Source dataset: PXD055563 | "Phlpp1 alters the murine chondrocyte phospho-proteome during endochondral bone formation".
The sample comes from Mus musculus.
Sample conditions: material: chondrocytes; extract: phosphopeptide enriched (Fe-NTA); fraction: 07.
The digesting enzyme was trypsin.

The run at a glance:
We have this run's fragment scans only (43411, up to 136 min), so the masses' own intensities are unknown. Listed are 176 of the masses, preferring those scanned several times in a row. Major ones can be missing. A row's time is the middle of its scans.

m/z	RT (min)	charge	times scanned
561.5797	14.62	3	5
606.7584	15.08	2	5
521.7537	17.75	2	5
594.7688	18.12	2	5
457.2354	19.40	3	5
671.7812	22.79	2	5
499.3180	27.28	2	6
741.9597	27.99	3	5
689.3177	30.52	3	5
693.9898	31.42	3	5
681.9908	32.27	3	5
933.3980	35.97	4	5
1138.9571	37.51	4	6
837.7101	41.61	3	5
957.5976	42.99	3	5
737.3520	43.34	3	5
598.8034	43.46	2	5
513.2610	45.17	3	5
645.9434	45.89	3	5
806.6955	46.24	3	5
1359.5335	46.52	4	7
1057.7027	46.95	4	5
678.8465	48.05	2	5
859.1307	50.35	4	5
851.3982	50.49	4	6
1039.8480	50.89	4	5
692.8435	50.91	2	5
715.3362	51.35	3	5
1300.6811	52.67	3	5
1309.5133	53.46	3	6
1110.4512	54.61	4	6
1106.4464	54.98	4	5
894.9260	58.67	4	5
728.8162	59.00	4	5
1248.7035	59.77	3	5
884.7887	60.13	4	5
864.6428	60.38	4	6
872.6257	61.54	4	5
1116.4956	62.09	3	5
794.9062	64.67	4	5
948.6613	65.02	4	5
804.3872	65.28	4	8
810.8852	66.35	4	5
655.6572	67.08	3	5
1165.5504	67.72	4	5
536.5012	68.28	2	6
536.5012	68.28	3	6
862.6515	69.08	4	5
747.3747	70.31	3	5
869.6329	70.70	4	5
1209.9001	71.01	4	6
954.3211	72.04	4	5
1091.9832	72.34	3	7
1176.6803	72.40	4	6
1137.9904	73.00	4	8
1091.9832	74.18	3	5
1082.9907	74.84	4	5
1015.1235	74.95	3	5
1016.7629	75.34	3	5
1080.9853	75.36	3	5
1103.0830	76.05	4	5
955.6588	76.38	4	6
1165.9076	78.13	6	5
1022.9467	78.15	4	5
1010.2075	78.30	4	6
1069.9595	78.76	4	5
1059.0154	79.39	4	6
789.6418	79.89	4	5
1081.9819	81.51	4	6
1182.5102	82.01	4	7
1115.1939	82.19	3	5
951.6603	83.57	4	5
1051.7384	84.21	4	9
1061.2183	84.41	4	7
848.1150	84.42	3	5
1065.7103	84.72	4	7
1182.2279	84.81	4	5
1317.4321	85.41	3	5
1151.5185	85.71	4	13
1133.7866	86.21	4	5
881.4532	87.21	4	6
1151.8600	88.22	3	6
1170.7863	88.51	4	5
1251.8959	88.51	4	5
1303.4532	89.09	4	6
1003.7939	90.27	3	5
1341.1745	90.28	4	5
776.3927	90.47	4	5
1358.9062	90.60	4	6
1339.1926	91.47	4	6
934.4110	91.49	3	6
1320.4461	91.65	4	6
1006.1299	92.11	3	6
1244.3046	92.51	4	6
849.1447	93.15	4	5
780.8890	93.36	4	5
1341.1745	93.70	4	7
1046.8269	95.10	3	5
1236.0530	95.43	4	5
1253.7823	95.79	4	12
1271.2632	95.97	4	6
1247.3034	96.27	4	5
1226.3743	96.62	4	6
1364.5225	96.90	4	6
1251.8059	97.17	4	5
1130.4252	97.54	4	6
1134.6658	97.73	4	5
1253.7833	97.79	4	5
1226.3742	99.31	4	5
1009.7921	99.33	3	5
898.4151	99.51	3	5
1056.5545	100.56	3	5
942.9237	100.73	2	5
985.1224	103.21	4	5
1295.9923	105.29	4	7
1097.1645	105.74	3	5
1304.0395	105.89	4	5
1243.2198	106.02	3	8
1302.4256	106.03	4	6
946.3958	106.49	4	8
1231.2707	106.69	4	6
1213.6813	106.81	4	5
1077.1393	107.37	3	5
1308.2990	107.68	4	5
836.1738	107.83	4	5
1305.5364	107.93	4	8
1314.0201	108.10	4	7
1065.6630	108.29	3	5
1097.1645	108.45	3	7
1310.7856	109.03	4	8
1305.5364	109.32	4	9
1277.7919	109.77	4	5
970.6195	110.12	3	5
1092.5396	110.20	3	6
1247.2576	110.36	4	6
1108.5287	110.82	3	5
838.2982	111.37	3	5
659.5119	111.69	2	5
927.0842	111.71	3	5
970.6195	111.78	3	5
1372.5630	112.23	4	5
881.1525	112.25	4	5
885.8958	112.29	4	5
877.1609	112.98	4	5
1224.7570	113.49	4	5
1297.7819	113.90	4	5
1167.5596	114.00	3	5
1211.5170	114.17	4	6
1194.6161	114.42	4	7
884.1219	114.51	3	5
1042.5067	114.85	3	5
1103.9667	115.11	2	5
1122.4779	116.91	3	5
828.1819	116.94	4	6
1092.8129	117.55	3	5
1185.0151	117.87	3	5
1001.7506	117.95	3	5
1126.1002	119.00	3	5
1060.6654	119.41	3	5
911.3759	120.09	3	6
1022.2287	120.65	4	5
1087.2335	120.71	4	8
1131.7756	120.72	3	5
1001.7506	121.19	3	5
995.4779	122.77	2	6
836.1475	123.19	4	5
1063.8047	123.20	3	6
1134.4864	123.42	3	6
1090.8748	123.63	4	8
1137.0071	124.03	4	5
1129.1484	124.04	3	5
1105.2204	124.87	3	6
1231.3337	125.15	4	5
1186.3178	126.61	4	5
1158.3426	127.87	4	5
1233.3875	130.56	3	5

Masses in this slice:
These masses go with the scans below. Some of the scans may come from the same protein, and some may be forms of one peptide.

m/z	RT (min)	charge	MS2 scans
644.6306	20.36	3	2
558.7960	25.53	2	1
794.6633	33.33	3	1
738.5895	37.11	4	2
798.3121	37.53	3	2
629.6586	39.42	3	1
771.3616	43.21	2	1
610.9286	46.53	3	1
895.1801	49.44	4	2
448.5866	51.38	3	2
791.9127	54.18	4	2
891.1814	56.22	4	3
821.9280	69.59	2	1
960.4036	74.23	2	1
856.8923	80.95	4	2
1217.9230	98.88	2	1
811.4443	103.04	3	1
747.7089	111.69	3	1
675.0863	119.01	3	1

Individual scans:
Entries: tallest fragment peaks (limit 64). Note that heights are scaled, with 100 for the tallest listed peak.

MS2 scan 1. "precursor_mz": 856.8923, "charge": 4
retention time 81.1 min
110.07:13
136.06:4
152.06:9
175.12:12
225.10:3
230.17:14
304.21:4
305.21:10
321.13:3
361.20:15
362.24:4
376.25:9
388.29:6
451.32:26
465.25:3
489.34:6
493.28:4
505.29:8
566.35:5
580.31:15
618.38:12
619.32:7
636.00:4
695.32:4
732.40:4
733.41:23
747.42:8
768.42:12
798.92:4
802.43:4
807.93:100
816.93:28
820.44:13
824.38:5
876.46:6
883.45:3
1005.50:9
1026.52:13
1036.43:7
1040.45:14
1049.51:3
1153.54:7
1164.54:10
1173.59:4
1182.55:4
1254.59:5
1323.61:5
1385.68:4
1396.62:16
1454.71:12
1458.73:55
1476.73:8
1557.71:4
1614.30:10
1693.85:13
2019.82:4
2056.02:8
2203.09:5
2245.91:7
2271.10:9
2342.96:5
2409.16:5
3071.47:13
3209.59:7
Match: (tmtpro)-AEIDSHS(ph)FGEK(tmtpro)NS(ph)TLSEEDYIER [strong, 95%]
Ions assigned: {"H immonium": 110.07, "y1": 175.12, "cleaved tag": 305.21, "b1": 376.25, "b2": 505.29, "y4": 580.31, "b3": 618.38, "b4": 733.41, "b5-H2O": 802.43, "b5": 820.44, "y6": 824.38, "b7-H3PO4": 1026.52, "y8": 1040.45, "y9": 1153.54, "b8-H3PO4": 1173.59, "y10": 1254.59, "y11-H3PO4": 1323.61, "y15-H3PO4": 2056.02, "y16-H3PO4": 2203.09}

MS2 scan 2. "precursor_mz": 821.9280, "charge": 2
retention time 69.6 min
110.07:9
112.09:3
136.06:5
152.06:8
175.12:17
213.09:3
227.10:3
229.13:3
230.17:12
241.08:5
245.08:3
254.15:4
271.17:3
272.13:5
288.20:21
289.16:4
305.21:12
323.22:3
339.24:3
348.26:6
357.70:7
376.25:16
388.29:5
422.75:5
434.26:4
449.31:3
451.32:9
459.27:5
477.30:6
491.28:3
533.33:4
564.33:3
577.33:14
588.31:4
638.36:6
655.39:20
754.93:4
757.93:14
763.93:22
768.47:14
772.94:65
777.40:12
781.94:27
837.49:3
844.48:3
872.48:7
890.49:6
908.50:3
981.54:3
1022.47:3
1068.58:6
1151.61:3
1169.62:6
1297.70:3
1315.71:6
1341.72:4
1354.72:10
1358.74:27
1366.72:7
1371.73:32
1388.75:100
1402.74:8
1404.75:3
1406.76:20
Match: (tmtpro)-ATSGSS(ph)LPVGINR [strong, 85%]; or (tmtpro)-ATSGS(ph)SLPVGINR [very weak, 15%]
The doubt is over which residue is modified.
Ions assigned under the best match: {"R-NH3 immonium": 112.09, "y1": 175.12, "internal-PVG": 254.15, "y2-NH3": 272.13, "y2": 289.16, "cleaved tag": 305.21, "a1": 348.26, "b1": 376.25, "a2": 449.31, "y4": 459.27, "b2": 477.30, "y10-H3PO4++": 491.28, "b3": 564.33, "y6-NH3": 638.36, "y6": 655.39, "y7": 768.47, "parent-H3PO4++": 772.94, "b6-H3PO4": 777.40, "y8-H3PO4": 837.49, "b7-H3PO4": 890.49, "y10-H3PO4": 981.54, "y11-H3PO4": 1068.58, "y12-H3PO4": 1169.62}

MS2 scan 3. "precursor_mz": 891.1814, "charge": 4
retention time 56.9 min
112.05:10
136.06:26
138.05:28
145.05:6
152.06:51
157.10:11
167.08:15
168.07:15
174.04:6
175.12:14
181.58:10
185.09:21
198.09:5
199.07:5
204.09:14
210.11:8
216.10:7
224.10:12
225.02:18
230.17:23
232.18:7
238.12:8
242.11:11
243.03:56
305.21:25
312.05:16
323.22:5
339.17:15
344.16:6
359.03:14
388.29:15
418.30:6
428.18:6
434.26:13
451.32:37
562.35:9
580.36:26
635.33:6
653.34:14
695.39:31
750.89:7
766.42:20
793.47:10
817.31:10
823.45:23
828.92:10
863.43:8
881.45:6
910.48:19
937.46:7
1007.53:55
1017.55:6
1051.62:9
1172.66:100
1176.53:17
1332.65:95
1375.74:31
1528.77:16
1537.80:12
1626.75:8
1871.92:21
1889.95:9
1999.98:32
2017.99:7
Match: (ac)-MEEGGRDK(tmtpro)T(ph)PVQSQQPSATTPSGADEK(tmtpro) [strong, 95%]
Ions assigned: {"internal-SGA-H2O": 198.09, "internal-SGA": 216.10, "internal-PSG-H2O": 224.10, "internal-PSG": 242.11, "cleaved tag": 305.21, "internal-QSQ": 344.16, "internal-PSGAD": 428.18, "y1": 451.32, "y2-H2O": 562.35, "y2": 580.36, "y3": 695.39, "y4": 766.42, "b7": 817.31, "y5": 823.45, "b12-H3PO4++": 828.92, "y6": 910.48, "y7": 1007.53, "b9-H3PO4": 1332.65, "b11-H3PO4": 1528.77, "b11": 1626.75, "b14-H3PO4": 1871.92, "b15-H3PO4": 1999.98, "y17-NH3": 2017.99}

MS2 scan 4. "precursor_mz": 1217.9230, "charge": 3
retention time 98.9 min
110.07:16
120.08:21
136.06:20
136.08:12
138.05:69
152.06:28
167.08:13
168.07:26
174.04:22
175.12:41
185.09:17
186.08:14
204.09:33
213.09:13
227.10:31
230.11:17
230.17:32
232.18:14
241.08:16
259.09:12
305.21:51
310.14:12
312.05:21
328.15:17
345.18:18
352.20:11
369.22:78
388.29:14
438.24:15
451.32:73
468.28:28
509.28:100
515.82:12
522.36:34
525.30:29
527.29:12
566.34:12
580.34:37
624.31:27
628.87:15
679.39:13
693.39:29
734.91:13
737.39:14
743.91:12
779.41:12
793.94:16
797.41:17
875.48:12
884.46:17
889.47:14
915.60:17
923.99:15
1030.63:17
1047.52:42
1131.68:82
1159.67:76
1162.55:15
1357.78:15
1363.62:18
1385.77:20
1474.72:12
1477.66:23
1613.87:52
Match: (tmtpro)-RVVANVSEPETQYSVLNSNDYFIDAS(ph)PPR [very strong, 99%]
Ions assigned: {"F immonium": 120.08, "Y immonium": 136.08, "y1": 175.12, "internal-EP": 227.10, "internal-TQ": 230.11, "cleaved tag": 305.21, "internal-PET-H2O": 310.14, "internal-PET": 328.15, "y3-NH3": 352.20, "y3": 369.22, "y4-H3PO4": 438.24, "y5-H3PO4": 509.28, "b7++": 515.82, "b8++": 580.34, "y6-H3PO4": 624.31, "b9++": 628.87, "b10++": 693.39, "b11-H2O++": 734.91, "y7-H3PO4": 737.39, "b11++": 743.91, "y8-H3PO4": 884.46, "b13++": 889.47, "b14-H2O++": 923.99, "b7": 1030.63, "y9-H3PO4": 1047.52, "a8": 1131.68, "b8": 1159.67, "y10-H3PO4": 1162.55, "a10": 1357.78, "y12-H3PO4": 1363.62, "b10": 1385.77, "y13-H3PO4": 1477.66}

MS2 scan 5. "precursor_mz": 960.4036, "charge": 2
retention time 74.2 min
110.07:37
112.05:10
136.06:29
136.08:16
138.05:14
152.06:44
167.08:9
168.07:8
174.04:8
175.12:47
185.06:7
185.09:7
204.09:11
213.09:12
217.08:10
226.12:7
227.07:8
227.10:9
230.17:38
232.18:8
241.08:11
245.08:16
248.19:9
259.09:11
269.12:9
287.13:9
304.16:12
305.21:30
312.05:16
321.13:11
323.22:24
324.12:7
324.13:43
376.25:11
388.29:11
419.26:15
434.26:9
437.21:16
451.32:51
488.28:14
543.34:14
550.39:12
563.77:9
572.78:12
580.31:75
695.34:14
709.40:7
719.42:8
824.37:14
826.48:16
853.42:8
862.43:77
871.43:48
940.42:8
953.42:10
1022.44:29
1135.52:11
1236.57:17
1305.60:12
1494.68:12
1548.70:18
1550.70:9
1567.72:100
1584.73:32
Relative to scan 1, the neutral mass is about 1504.75 Da lighter. Recurring here: that scan's y1, y4 and y6.
Match: (tmtpro)-NS(ph)TLS(ph)EEDYIER [very strong, 98%]
Ions assigned: {"Y immonium": 136.08, "y1": 175.12, "y2-NH3": 287.13, "y2": 304.16, "cleaved tag": 305.21, "b1": 419.26, "b2-H3PO4": 488.28, "y4": 580.31, "y5": 695.34, "y6": 824.37, "y7": 953.42, "y8-H3PO4": 1022.44, "y9-H3PO4": 1135.52, "y10-H3PO4": 1236.57}

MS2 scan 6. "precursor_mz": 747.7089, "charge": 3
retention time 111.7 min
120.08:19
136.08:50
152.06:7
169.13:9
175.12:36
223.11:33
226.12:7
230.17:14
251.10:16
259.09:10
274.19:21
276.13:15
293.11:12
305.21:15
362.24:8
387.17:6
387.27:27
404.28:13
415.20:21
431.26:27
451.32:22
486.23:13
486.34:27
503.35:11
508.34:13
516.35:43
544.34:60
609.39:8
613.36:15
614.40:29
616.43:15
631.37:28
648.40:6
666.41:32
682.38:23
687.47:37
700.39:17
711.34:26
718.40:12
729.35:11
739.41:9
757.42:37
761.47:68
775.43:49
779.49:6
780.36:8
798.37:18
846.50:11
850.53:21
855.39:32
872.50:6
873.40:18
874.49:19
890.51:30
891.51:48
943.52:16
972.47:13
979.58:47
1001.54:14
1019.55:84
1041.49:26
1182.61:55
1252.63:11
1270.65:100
Match: (tmtpro)-GS(ph)ISSGVSYEEFQVLVR [very strong, 99%]
Ions assigned: {"F immonium": 120.08, "Y immonium": 136.08, "y1": 175.12, "internal-SY-CO": 223.11, "internal-SY": 251.10, "internal-EE": 259.09, "y2": 274.19, "internal-FQ": 276.13, "internal-YE": 293.11, "cleaved tag": 305.21, "b1": 362.24, "y3": 387.27, "b2-H3PO4": 431.26, "y4": 486.34, "b3-H3PO4": 544.34, "y5": 614.40, "b4-H3PO4": 631.37, "b4-H2O": 711.34, "b5-H3PO4": 718.40, "b4": 729.35, "y6": 761.47, "b6-H3PO4": 775.43, "b5-H2O": 798.37, "b6-H2O": 855.39, "y7-H2O": 872.50, "b6": 873.40, "b7-H3PO4": 874.49, "y7": 890.51, "b7": 972.47, "y8-H2O": 1001.54, "y8": 1019.55, "b8-H2O": 1041.49, "y9": 1182.61}

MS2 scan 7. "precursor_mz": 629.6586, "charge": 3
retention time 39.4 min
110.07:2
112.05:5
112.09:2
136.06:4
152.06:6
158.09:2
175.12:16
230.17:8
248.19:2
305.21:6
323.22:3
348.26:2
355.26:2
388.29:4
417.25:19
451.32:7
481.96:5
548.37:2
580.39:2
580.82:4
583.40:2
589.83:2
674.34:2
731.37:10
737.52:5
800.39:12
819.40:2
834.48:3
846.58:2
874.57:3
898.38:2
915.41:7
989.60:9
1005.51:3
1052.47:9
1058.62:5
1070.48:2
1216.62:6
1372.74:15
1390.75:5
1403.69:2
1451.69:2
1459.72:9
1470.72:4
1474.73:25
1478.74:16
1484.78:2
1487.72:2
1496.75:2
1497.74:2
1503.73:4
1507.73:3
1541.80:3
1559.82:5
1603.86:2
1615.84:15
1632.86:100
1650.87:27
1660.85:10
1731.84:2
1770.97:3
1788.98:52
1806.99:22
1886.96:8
Match: (tmtpro)-K(tmtpro)HDS(ph)GAADLER [very strong, 99%]
Ions assigned: {"H immonium": 110.07, "R-NH3 immonium": 112.09, "y1-NH3": 158.09, "y1": 175.12, "cleaved tag": 305.21, "y3": 417.25, "y6": 674.34, "y7": 731.37, "b1": 737.52, "y8-H3PO4": 800.39, "a2": 846.58, "b2": 874.57, "y9-H3PO4": 915.41, "b3": 989.60, "y10-H3PO4": 1052.47, "b4-H3PO4": 1058.62, "b8-H3PO4": 1372.74, "b8": 1470.72, "parent": 1886.96}

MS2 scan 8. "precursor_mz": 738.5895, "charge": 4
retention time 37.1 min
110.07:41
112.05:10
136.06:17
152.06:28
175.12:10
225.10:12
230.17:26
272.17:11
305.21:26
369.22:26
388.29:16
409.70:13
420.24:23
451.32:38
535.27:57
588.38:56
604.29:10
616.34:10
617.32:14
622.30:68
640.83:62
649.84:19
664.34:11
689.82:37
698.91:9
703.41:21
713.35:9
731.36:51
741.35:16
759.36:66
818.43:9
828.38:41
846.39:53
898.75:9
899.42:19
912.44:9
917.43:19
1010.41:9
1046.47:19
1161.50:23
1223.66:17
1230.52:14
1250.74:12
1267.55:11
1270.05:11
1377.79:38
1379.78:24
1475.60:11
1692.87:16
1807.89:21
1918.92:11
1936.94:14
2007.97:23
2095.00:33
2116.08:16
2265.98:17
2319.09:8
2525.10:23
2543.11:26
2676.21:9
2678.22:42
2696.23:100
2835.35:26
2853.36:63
Match: (tmtpro)-DDSHSAEDS(ph)EDEK(tmtpro)DDHK(tmtpro) [very strong, 99%]
Ions assigned: {"H immonium": 110.07, "internal-SH": 225.10, "cleaved tag": 305.21, "b1": 420.24, "y1": 451.32, "b2": 535.27, "y2": 588.38, "b3-H2O": 604.29, "b3": 622.30, "y3": 703.41, "a4": 731.36, "b4-H2O": 741.35, "b4": 759.36, "y4": 818.43, "b5-H2O": 828.38, "b5": 846.39, "b6-H2O": 899.42, "b6": 917.43, "b7": 1046.47, "b8": 1161.50, "b9-H3PO4": 1230.52, "y5": 1250.74, "y6": 1379.78, "y9-H3PO4": 1692.87, "y10-H3PO4": 1807.89, "y11-H3PO4": 1936.94, "y12-H3PO4": 2007.97, "y13-H3PO4": 2095.00, "b15-H3PO4": 2265.98, "y15-H3PO4": 2319.09}

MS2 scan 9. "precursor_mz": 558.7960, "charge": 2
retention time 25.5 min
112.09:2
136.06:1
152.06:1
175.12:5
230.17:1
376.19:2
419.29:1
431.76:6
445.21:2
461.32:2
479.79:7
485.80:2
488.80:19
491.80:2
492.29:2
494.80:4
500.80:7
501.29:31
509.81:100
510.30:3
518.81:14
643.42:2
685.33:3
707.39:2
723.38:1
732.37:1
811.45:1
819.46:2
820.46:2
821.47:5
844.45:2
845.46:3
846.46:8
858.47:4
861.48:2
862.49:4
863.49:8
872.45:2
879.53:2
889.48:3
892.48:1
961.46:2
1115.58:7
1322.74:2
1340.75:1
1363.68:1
Match: (tmtpro)-RLS(ph)GGSR [strong, 95%]
Ions assigned: {"R-NH3 immonium": 112.09, "y1": 175.12, "y4": 376.19, "y5-H3PO4": 445.21, "b1": 461.32, "parent-H3PO4++": 509.81, "b3-H3PO4": 643.42, "b3-H2O": 723.38}

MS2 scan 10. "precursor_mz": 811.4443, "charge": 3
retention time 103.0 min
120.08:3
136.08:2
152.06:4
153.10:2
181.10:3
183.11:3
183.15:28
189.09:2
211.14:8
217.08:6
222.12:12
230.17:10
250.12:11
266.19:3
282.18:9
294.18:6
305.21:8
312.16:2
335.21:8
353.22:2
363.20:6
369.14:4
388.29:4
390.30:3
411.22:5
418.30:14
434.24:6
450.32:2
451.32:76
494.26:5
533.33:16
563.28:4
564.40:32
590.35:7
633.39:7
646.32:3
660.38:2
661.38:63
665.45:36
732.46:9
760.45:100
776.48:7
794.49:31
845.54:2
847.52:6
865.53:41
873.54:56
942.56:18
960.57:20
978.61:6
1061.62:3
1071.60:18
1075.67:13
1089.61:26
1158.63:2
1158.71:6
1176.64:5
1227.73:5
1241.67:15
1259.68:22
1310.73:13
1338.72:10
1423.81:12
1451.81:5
Match: (tmtpro)-IDGAVISEST(ph)PIAETIK(tmtpro) [very strong, 98%]
Ions assigned: {"internal-PI-CO": 183.15, "internal-SE-CO": 189.09, "internal-PI": 211.14, "internal-SE": 217.08, "internal-PIA": 282.18, "cleaved tag": 305.21, "a1": 390.30, "internal-PIAE": 411.22, "b1": 418.30, "y1": 451.32, "b2": 533.33, "y2": 564.40, "b3": 590.35, "a4": 633.39, "b4": 661.38, "y3": 665.45, "a5": 732.46, "b5": 760.45, "y4-H2O": 776.48, "y4": 794.49, "a6": 845.54, "y5-H2O": 847.52, "y5": 865.53, "b6": 873.54, "b7-H2O": 942.56, "b7": 960.57, "y6": 978.61, "a8": 1061.62, "b8-H2O": 1071.60, "y7": 1075.67, "b8": 1089.61, "b9-H2O": 1158.63, "y8-H3PO4": 1158.71, "b9": 1176.64, "b10-H3PO4": 1259.68}

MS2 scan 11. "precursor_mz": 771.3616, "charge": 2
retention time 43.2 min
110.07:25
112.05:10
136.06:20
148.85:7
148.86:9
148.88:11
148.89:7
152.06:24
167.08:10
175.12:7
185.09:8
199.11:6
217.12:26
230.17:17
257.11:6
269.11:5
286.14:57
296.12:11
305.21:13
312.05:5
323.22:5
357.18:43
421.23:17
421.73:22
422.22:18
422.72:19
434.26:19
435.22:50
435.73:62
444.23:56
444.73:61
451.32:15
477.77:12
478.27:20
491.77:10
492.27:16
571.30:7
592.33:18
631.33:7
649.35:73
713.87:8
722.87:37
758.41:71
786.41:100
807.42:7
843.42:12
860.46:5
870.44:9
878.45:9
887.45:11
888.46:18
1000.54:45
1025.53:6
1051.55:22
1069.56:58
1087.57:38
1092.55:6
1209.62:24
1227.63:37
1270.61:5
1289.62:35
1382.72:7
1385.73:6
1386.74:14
Match: (tmtpro)-EGTGHTLSAS(ph)PT [very strong, 99%]
Ions assigned: {"H immonium": 110.07, "y2-H2O": 199.11, "y2": 217.12, "y3-H3PO4": 286.14, "cleaved tag": 305.21, "y4-H3PO4": 357.18, "b1": 434.26, "b6-H2O++": 435.22, "b6++": 444.23, "b6++ 13C": 444.73, "b7-H2O++": 491.77, "b3": 592.33, "b4-H2O": 631.33, "b4": 649.35, "a5": 758.41, "b5": 786.41, "b6": 887.45, "b7": 1000.54, "b8-H2O": 1069.56, "b8": 1087.57, "b10-H3PO4": 1227.63}

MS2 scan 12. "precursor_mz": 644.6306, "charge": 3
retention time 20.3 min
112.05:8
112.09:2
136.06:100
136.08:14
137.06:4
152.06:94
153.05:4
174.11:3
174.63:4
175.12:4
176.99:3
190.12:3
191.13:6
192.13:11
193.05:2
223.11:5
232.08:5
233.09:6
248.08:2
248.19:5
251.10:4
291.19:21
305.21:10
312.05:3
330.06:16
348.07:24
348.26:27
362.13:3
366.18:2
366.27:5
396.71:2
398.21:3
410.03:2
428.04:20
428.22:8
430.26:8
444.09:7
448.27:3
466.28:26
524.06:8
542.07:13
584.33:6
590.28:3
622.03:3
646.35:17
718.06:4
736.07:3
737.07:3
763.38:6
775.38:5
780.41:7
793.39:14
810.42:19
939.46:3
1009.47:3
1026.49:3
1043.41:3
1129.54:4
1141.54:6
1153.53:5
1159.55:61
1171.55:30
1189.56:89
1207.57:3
Match: no confident match

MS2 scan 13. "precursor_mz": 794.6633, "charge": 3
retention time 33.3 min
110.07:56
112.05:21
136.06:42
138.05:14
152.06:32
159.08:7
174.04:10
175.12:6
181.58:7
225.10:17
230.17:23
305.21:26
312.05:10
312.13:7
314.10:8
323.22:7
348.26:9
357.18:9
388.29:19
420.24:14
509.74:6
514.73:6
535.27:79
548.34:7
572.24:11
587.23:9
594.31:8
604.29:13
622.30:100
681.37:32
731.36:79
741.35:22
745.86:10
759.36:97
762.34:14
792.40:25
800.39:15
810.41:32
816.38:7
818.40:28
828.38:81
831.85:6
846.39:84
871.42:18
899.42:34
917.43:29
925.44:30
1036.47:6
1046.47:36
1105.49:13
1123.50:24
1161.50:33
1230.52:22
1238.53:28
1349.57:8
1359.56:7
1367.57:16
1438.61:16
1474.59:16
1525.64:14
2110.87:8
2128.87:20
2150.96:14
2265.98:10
Relative to scan 8, the neutral mass is about 569.36 Da lighter. Recurring here: scan 8's b1, b2, b3, b4, b5, b6, b7 and b8. Shifted by that mass: that scan's y5 to 681.37 (y3 here), y6 to 810.41 (y4 here).
Match: (tmtpro)-DDSHSAEDS(ph)EDEK(tmtpro)DD [very strong, 99%]
Ions assigned: {"H immonium": 110.07, "internal-SA": 159.08, "internal-SH": 225.10, "cleaved tag": 305.21, "internal-SHS": 312.13, "b1": 420.24, "b7-H2O++": 514.73, "b2": 535.27, "internal-K(tmtpro)D": 548.34, "b8-H2O++": 572.24, "a3": 594.31, "b3-H2O": 604.29, "b3": 622.30, "y3": 681.37, "a4": 731.36, "b4-H2O": 741.35, "b4": 759.36, "y4-H2O": 792.40, "y4": 810.41, "a5": 818.40, "b5-H2O": 828.38, "y12-H3PO4++": 831.85, "b5": 846.39, "b6-H2O": 899.42, "b6": 917.43, "y5": 925.44, "y6-H2O": 1036.47, "b7": 1046.47, "y7-H3PO4": 1123.50, "b8": 1161.50, "b9-H3PO4": 1230.52, "y8-H3PO4": 1238.53, "b10-H3PO4": 1359.56, "y9-H3PO4": 1367.57, "y10-H3PO4": 1438.61, "b11-H3PO4": 1474.59, "y11-H3PO4": 1525.64, "b14-H3PO4": 2150.96}

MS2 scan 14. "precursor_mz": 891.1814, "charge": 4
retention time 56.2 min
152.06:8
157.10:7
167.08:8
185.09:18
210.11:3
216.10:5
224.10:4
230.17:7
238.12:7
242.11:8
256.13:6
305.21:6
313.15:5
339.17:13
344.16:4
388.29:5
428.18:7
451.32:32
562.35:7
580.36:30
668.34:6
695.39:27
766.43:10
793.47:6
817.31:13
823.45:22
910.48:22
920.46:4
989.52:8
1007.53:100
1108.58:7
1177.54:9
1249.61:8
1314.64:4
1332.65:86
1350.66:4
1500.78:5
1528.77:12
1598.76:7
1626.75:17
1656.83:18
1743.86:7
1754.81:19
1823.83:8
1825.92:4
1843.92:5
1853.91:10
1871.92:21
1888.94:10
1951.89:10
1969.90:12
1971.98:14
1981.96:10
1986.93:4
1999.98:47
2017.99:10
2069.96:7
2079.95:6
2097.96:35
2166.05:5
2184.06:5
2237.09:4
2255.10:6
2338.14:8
Same precursor as scan 3. The peaks in common include scan 3's b11, y1, y2, y3, y4, y5, y6 and y7.
Match: (ac)-MEEGGRDK(tmtpro)T(ph)PVQSQQPSATTPSGADEK(tmtpro) [very strong, 99%]
Ions assigned: {"internal-PS-CO": 157.10, "internal-PS-H2O": 167.08, "internal-PS": 185.09, "internal-QS": 216.10, "internal-PSG-H2O": 224.10, "internal-PSA-H2O": 238.12, "internal-PSG": 242.11, "internal-PSA": 256.13, "cleaved tag": 305.21, "internal-QPS": 313.15, "internal-QSQ": 344.16, "internal-PSGAD": 428.18, "y1": 451.32, "y2-H2O": 562.35, "y2": 580.36, "internal-PVQSQQ": 668.34, "y3": 695.39, "y4": 766.43, "b7": 817.31, "y5": 823.45, "y6": 910.48, "y7-H2O": 989.52, "y7": 1007.53, "y8": 1108.58, "b8": 1249.61, "b9-H3PO4": 1332.65, "y11-NH3": 1350.66, "b11-H3PO4": 1528.77, "a11": 1598.76, "b11": 1626.75, "b12-H3PO4": 1656.83, "b13-H3PO4": 1743.86, "b12": 1754.81, "b13-H2O": 1823.83, "b14-H3PO4": 1871.92, "b14-H2O": 1951.89, "b14": 1969.90, "b15-H3PO4": 1999.98, "y17-NH3": 2017.99, "a15": 2069.96, "b15-H2O": 2079.95, "b15": 2097.96, "b17-H3PO4": 2184.06, "b18-H3PO4": 2255.10}

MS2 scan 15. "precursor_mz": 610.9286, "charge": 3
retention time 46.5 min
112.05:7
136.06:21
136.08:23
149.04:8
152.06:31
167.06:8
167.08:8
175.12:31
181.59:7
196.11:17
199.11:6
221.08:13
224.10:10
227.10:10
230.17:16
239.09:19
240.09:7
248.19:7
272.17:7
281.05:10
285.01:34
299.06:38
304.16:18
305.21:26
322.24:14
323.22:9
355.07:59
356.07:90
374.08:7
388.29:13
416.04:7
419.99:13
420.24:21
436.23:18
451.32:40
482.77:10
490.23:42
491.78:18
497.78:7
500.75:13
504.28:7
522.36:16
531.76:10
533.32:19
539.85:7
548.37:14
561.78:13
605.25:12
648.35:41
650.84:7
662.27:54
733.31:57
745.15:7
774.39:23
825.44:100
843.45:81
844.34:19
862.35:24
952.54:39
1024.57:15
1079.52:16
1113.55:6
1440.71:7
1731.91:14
Match: (tmtpro)-DLDGS(ph)PEAGDGEER [very strong, 99%]
Ions assigned: {"y1": 175.12, "y2": 304.16, "cleaved tag": 305.21, "b1": 420.24, "y4": 490.23, "b2": 533.32, "y5": 605.25, "b3": 648.35, "y6": 662.27, "y7": 733.31, "b5-H3PO4": 774.39, "y8-H2O": 844.34, "y8": 862.35}

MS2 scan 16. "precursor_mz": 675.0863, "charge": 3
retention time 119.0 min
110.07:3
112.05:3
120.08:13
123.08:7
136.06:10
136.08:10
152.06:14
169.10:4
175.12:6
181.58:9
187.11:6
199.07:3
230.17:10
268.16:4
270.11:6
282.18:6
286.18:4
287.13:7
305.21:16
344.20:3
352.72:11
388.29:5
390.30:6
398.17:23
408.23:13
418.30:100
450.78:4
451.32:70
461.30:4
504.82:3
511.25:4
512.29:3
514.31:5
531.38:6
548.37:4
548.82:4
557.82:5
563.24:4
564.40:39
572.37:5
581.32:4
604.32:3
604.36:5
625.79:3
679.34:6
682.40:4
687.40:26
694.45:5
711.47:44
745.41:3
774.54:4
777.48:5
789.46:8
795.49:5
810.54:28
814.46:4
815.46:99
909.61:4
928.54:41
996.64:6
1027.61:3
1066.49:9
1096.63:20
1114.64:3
Match: (tmtpro)-IPGDQIVSVVFIK(tmtpro) [very strong, 99%]
Ions assigned: {"F immonium": 120.08, "internal-VS-H2O": 169.10, "internal-VS": 187.11, "internal-VSV-H2O": 268.16, "internal-PGD": 270.11, "internal-VSV": 286.18, "cleaved tag": 305.21, "a1": 390.30, "internal-PGDQ": 398.17, "b1": 418.30, "y1": 451.32, "internal-PGDQI": 511.25, "y2": 564.40, "b3": 572.37, "b4": 687.40, "y3-NH3": 694.45, "y3": 711.47, "y4": 810.54, "b5": 815.46, "y5": 909.61, "b6": 928.54, "y6": 996.64, "b7": 1027.61, "b8-H2O": 1096.63, "b8": 1114.64}

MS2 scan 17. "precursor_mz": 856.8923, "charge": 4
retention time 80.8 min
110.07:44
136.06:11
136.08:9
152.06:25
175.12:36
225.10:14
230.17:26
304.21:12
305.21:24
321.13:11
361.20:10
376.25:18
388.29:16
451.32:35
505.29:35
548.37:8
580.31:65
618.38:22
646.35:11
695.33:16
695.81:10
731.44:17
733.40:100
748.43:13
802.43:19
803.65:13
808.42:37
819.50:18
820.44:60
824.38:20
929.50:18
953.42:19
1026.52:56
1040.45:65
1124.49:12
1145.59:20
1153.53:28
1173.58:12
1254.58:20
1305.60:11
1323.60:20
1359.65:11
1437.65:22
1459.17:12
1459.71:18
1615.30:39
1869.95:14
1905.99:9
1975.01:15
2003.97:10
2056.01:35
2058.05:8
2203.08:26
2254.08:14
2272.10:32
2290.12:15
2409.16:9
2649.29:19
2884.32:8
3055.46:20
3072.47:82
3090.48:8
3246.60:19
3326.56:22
The same precursor as scan 1 and at about the same time. The peaks in common include scan 1's b4, b5, y1, y4, y6, y8, y9 and y10.
Match: (tmtpro)-AEIDSHS(ph)FGEK(tmtpro)NS(ph)TLSEEDYIER [moderate, 80%]; or (tmtpro)-AEIDS(ph)HSFGEK(tmtpro)NS(ph)TLSEEDYIER [very weak, 15%]
The doubt is over which residue is modified.
Ions assigned under the best match: {"H immonium": 110.07, "Y immonium": 136.08, "y1": 175.12, "internal-SH": 225.10, "cleaved tag": 305.21, "b1": 376.25, "b2": 505.29, "y4": 580.31, "b3": 618.38, "y5": 695.33, "b4": 733.40, "b5-H2O": 802.43, "b5": 820.44, "y6": 824.38, "y7": 953.42, "b7-H3PO4": 1026.52, "y8": 1040.45, "b7": 1124.49, "y9": 1153.53, "b8-H3PO4": 1173.58, "y10": 1254.58, "y11-H3PO4": 1323.60, "b10-H3PO4": 1359.65, "y12-H3PO4": 1437.65, "y13-H3PO4": 1869.95, "b12-H3PO4": 1905.99, "b12": 2003.97, "y15-H3PO4": 2056.01, "y16-H3PO4": 2203.08}

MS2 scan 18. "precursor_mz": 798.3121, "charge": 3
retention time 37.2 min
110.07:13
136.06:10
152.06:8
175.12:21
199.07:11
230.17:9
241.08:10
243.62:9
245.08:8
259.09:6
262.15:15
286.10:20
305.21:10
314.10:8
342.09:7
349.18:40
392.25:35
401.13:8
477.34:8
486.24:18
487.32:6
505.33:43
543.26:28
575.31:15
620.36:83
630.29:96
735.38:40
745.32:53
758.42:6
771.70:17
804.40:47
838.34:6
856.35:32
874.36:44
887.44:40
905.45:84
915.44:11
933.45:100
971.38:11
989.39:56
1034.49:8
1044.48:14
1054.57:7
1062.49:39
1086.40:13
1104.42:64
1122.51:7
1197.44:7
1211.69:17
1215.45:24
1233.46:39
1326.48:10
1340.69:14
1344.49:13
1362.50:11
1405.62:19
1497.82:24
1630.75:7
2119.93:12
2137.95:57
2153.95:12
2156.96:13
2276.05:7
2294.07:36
Match: (tmtpro)-SLDDS(ph)EEEDDEDSGHSSR [very strong, 99%]
Ions assigned: {"H immonium": 110.07, "y1": 175.12, "internal-EE-H2O": 241.08, "y4++": 243.62, "internal-ED": 245.08, "internal-EE": 259.09, "y2": 262.15, "cleaved tag": 305.21, "y3": 349.18, "b1": 392.25, "a2": 477.34, "y4": 486.24, "b2-H2O": 487.32, "b2": 505.33, "y5": 543.26, "b3": 620.36, "y6": 630.29, "b4": 735.38, "y7": 745.32, "b5-H3PO4": 804.40, "y8-H2O": 856.35, "y8": 874.36, "b6-H3PO4": 933.45, "y9-H2O": 971.38, "y9": 989.39, "b7-H3PO4": 1062.49, "y10-H2O": 1086.40, "y10": 1104.42, "y11-H2O": 1215.45, "y11": 1233.46, "y12-H2O": 1344.49, "y12": 1362.50}

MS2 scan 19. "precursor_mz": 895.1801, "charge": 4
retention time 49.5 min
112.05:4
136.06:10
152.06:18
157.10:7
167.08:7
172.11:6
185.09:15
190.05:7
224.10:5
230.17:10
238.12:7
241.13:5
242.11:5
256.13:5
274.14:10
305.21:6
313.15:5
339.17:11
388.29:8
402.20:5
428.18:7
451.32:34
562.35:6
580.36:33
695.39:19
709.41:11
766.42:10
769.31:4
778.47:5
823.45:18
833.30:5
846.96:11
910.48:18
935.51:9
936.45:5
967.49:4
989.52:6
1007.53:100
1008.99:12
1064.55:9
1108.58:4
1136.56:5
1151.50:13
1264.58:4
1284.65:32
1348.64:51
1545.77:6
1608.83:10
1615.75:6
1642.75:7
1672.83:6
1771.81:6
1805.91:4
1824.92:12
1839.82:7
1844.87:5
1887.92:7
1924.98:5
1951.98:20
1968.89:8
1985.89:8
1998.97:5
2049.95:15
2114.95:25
Compared with scan 3, this peptide measures about 15.99 Da heavier. Shared peaks include scan 3's y1, y2, y3, y4, y5, y6 and y7. Moved by the same mass: scan 3's b7 to 833.30, b11 to 1642.75.
Match: (ac)-M(ox)EEGGRDK(tmtpro)T(ph)PVQSQQPSATTPSGADEK(tmtpro) [strong, 90%]
Ions assigned: {"internal-PS-CO": 157.10, "internal-PS-H2O": 167.08, "internal-PS": 185.09, "b1": 190.05, "internal-PSG-H2O": 224.10, "internal-PSG": 242.11, "internal-ATT": 274.14, "cleaved tag": 305.21, "internal-QPS": 313.15, "internal-PSGAD": 428.18, "y1": 451.32, "y2-H2O": 562.35, "y2": 580.36, "y3": 695.39, "y4": 766.42, "b7-CH4SO": 769.31, "y5": 823.45, "b7": 833.30, "y6": 910.48, "y7-H2O": 989.52, "y7": 1007.53, "y8": 1108.58, "b9-H3PO4": 1348.64, "b11": 1642.75, "b12-H3PO4": 1672.83, "b13-H2O": 1839.82, "b14-H3PO4": 1887.92, "b14": 1985.89, "b15-CH4SO": 2049.95}

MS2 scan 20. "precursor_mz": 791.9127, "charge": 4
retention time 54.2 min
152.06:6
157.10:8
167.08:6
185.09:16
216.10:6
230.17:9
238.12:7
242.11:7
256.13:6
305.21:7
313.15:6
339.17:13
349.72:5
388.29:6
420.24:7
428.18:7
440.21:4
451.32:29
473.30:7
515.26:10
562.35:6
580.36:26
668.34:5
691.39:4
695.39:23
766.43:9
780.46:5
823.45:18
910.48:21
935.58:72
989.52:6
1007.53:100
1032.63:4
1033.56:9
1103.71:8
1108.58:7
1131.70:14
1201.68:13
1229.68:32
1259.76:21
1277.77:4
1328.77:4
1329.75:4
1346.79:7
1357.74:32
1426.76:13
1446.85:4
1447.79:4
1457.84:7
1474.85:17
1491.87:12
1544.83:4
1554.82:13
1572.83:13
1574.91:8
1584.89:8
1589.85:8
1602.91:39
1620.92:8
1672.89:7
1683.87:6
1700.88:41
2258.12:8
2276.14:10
Compared with scan 3, the neutral mass is about 397.07 Da lighter. Shared peaks include that scan's y1, y2, y3, y4, y5, y6 and y7. Shifted by that mass: scan 3's b7 to 420.24 (b1 here), b11 to 1229.68 (b5 here).
Match: (tmtpro)-DK(tmtpro)T(ph)PVQSQQPSATTPSGADEK(tmtpro) [very strong, 99%]
Ions assigned: {"internal-PS-CO": 157.10, "internal-PS-H2O": 167.08, "internal-PS": 185.09, "internal-QS": 216.10, "internal-PSA-H2O": 238.12, "internal-PSG": 242.11, "internal-PSA": 256.13, "cleaved tag": 305.21, "internal-QPS": 313.15, "b1": 420.24, "internal-PSGAD": 428.18, "y1": 451.32, "y2-H2O": 562.35, "y2": 580.36, "internal-PVQSQQ": 668.34, "y3": 695.39, "y4": 766.43, "y5": 823.45, "y6": 910.48, "b3-H3PO4": 935.58, "y7-H2O": 989.52, "y7": 1007.53, "b4-H3PO4": 1032.63, "b3": 1033.56, "y8": 1108.58, "b5-H3PO4": 1131.70, "a5": 1201.68, "b5": 1229.68, "b6-H3PO4": 1259.76, "a6": 1329.75, "b7-H3PO4": 1346.79, "b6": 1357.74, "b7-H2O": 1426.76, "b8-H3PO4": 1474.85, "a8": 1544.83, "b8-H2O": 1554.82, "b8": 1572.83, "b9-H3PO4": 1602.91, "a9": 1672.89, "b9-NH3": 1683.87, "b9": 1700.88}

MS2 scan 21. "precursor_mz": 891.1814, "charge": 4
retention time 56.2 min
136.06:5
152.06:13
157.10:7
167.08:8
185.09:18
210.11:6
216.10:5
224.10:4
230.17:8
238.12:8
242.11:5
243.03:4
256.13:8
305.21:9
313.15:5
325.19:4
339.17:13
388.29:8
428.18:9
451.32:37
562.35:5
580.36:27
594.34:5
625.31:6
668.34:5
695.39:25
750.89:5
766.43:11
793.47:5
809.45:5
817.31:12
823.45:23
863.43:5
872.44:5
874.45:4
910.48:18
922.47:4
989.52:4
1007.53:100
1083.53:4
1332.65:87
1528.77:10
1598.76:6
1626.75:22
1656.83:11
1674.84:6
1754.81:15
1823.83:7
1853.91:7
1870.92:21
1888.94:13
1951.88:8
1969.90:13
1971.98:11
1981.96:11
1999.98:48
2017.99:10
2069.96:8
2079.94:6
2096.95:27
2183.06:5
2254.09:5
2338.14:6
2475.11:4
Same precursor as scan 3. The peaks in common include that scan's b11, y1, y2, y3, y4, y5, y6 and y7.
Match: (ac)-MEEGGRDK(tmtpro)T(ph)PVQSQQPSATTPSGADEK(tmtpro) [very strong, 99%]
Ions assigned: {"internal-PS-CO": 157.10, "internal-PS-H2O": 167.08, "internal-PS": 185.09, "internal-QS": 216.10, "internal-PSG-H2O": 224.10, "internal-PSA-H2O": 238.12, "internal-PSG": 242.11, "internal-PSA": 256.13, "cleaved tag": 305.21, "internal-QPS": 313.15, "internal-PVQ": 325.19, "internal-PSGAD": 428.18, "y1": 451.32, "y2-H2O": 562.35, "y2": 580.36, "b8++": 625.31, "internal-PVQSQQ": 668.34, "y3": 695.39, "y4": 766.43, "b7": 817.31, "y5": 823.45, "b13-H3PO4++": 872.44, "y6": 910.48, "y7-H2O": 989.52, "y7": 1007.53, "b9-H3PO4": 1332.65, "b11-H3PO4": 1528.77, "a11": 1598.76, "b11": 1626.75, "b12-H3PO4": 1656.83, "b12": 1754.81, "b13-H2O": 1823.83, "b14-H2O": 1951.88, "b14": 1969.90, "b15-H3PO4": 1999.98, "y17-NH3": 2017.99, "b15-H2O": 2079.94}

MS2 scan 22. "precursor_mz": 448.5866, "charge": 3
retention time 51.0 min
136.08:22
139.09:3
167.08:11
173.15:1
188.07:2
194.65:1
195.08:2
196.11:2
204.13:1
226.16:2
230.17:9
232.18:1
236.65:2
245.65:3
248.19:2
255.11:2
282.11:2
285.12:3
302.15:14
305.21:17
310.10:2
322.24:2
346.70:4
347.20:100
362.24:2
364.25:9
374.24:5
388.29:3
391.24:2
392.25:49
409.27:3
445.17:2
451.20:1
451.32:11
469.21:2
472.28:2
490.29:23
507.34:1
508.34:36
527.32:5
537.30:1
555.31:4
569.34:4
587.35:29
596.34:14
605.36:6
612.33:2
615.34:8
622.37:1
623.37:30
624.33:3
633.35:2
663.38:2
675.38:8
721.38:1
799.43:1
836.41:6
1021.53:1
Match: no peptide assigned

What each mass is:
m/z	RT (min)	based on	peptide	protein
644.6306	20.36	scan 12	unknown	-
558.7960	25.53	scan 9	(tmtpro)-RLS(ph)GGSR	Rapgef1
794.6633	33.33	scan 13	(tmtpro)-DDSHSAEDS(ph)EDEK(tmtpro)DD	Nucks1
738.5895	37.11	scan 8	(tmtpro)-DDSHSAEDS(ph)EDEK(tmtpro)DDHK(tmtpro)	Nucks1
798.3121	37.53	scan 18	(tmtpro)-SLDDS(ph)EEEDDEDSGHSSR	Pkd2
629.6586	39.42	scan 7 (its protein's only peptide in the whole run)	(tmtpro)-K(tmtpro)HDS(ph)GAADLER	Hypk (rests on one peptide)
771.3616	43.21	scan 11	(tmtpro)-EGTGHTLSAS(ph)PT	Rgl3
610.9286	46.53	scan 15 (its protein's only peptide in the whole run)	(tmtpro)-DLDGS(ph)PEAGDGEER	Znhit6 (rests on one peptide)
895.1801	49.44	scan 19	(ac)-M(ox)EEGGRDK(tmtpro)T(ph)PVQSQQPSATTPSGADEK(tmtpro)	Psmd2
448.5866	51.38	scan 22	unknown	-
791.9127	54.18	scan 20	(tmtpro)-DK(tmtpro)T(ph)PVQSQQPSATTPSGADEK(tmtpro)	Psmd2
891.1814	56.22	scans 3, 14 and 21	(ac)-MEEGGRDK(tmtpro)T(ph)PVQSQQPSATTPSGADEK(tmtpro)	Psmd2
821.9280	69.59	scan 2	(tmtpro)-ATSGSS(ph)LPVGINR (site uncertain)	Rapgef1
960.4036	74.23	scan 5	(tmtpro)-NS(ph)TLS(ph)EEDYIER	Bnip3
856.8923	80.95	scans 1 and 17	(tmtpro)-AEIDSHS(ph)FGEK(tmtpro)NS(ph)TLSEEDYIER	Bnip3
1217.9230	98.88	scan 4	(tmtpro)-RVVANVSEPETQYSVLNSNDYFIDAS(ph)PPR	Knop1
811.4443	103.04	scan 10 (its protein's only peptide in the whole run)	(tmtpro)-IDGAVISEST(ph)PIAETIK(tmtpro)	Tmpo (rests on one peptide)
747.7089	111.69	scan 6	(tmtpro)-GS(ph)ISSGVSYEEFQVLVR	Pkd2
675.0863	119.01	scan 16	(tmtpro)-IPGDQIVSVVFIK(tmtpro)	Hspg2

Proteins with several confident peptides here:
- Scans 1, 5 and 17: 2 peptides of BCL2/adenovirus E1B 19 kDa protein-interacting protein 3 (Bnip3, O55003). These scans cover residues 73-95 of its 187 residues.
- Scans 2 and 9: 2 peptides of CRK SH3-binding GNRP (Rapgef1, Q3UHC1). These scans cover residues 324-336 and 348-354 of its 1224 residues.
- Scans 3, 14, 19, 20 and 21: 2 peptides of 26S proteasome non-ATPase regulatory subunit 2 (Psmd2, Q8VDM4). These scans cover residues 1-27 of its 908 residues.
- Scans 6 and 18: 2 peptides of Polycystin-2 (Pkd2, O35245). These scans cover residues 806-823 and 826-842 of its 966 residues.
- Scans 8 and 13: 2 peptides of Nuclear ubiquitous casein and cyclin-dependent kinase substrate 1 (Nucks1, Q80XU3). These scans cover residues 71-87 of its 234 residues.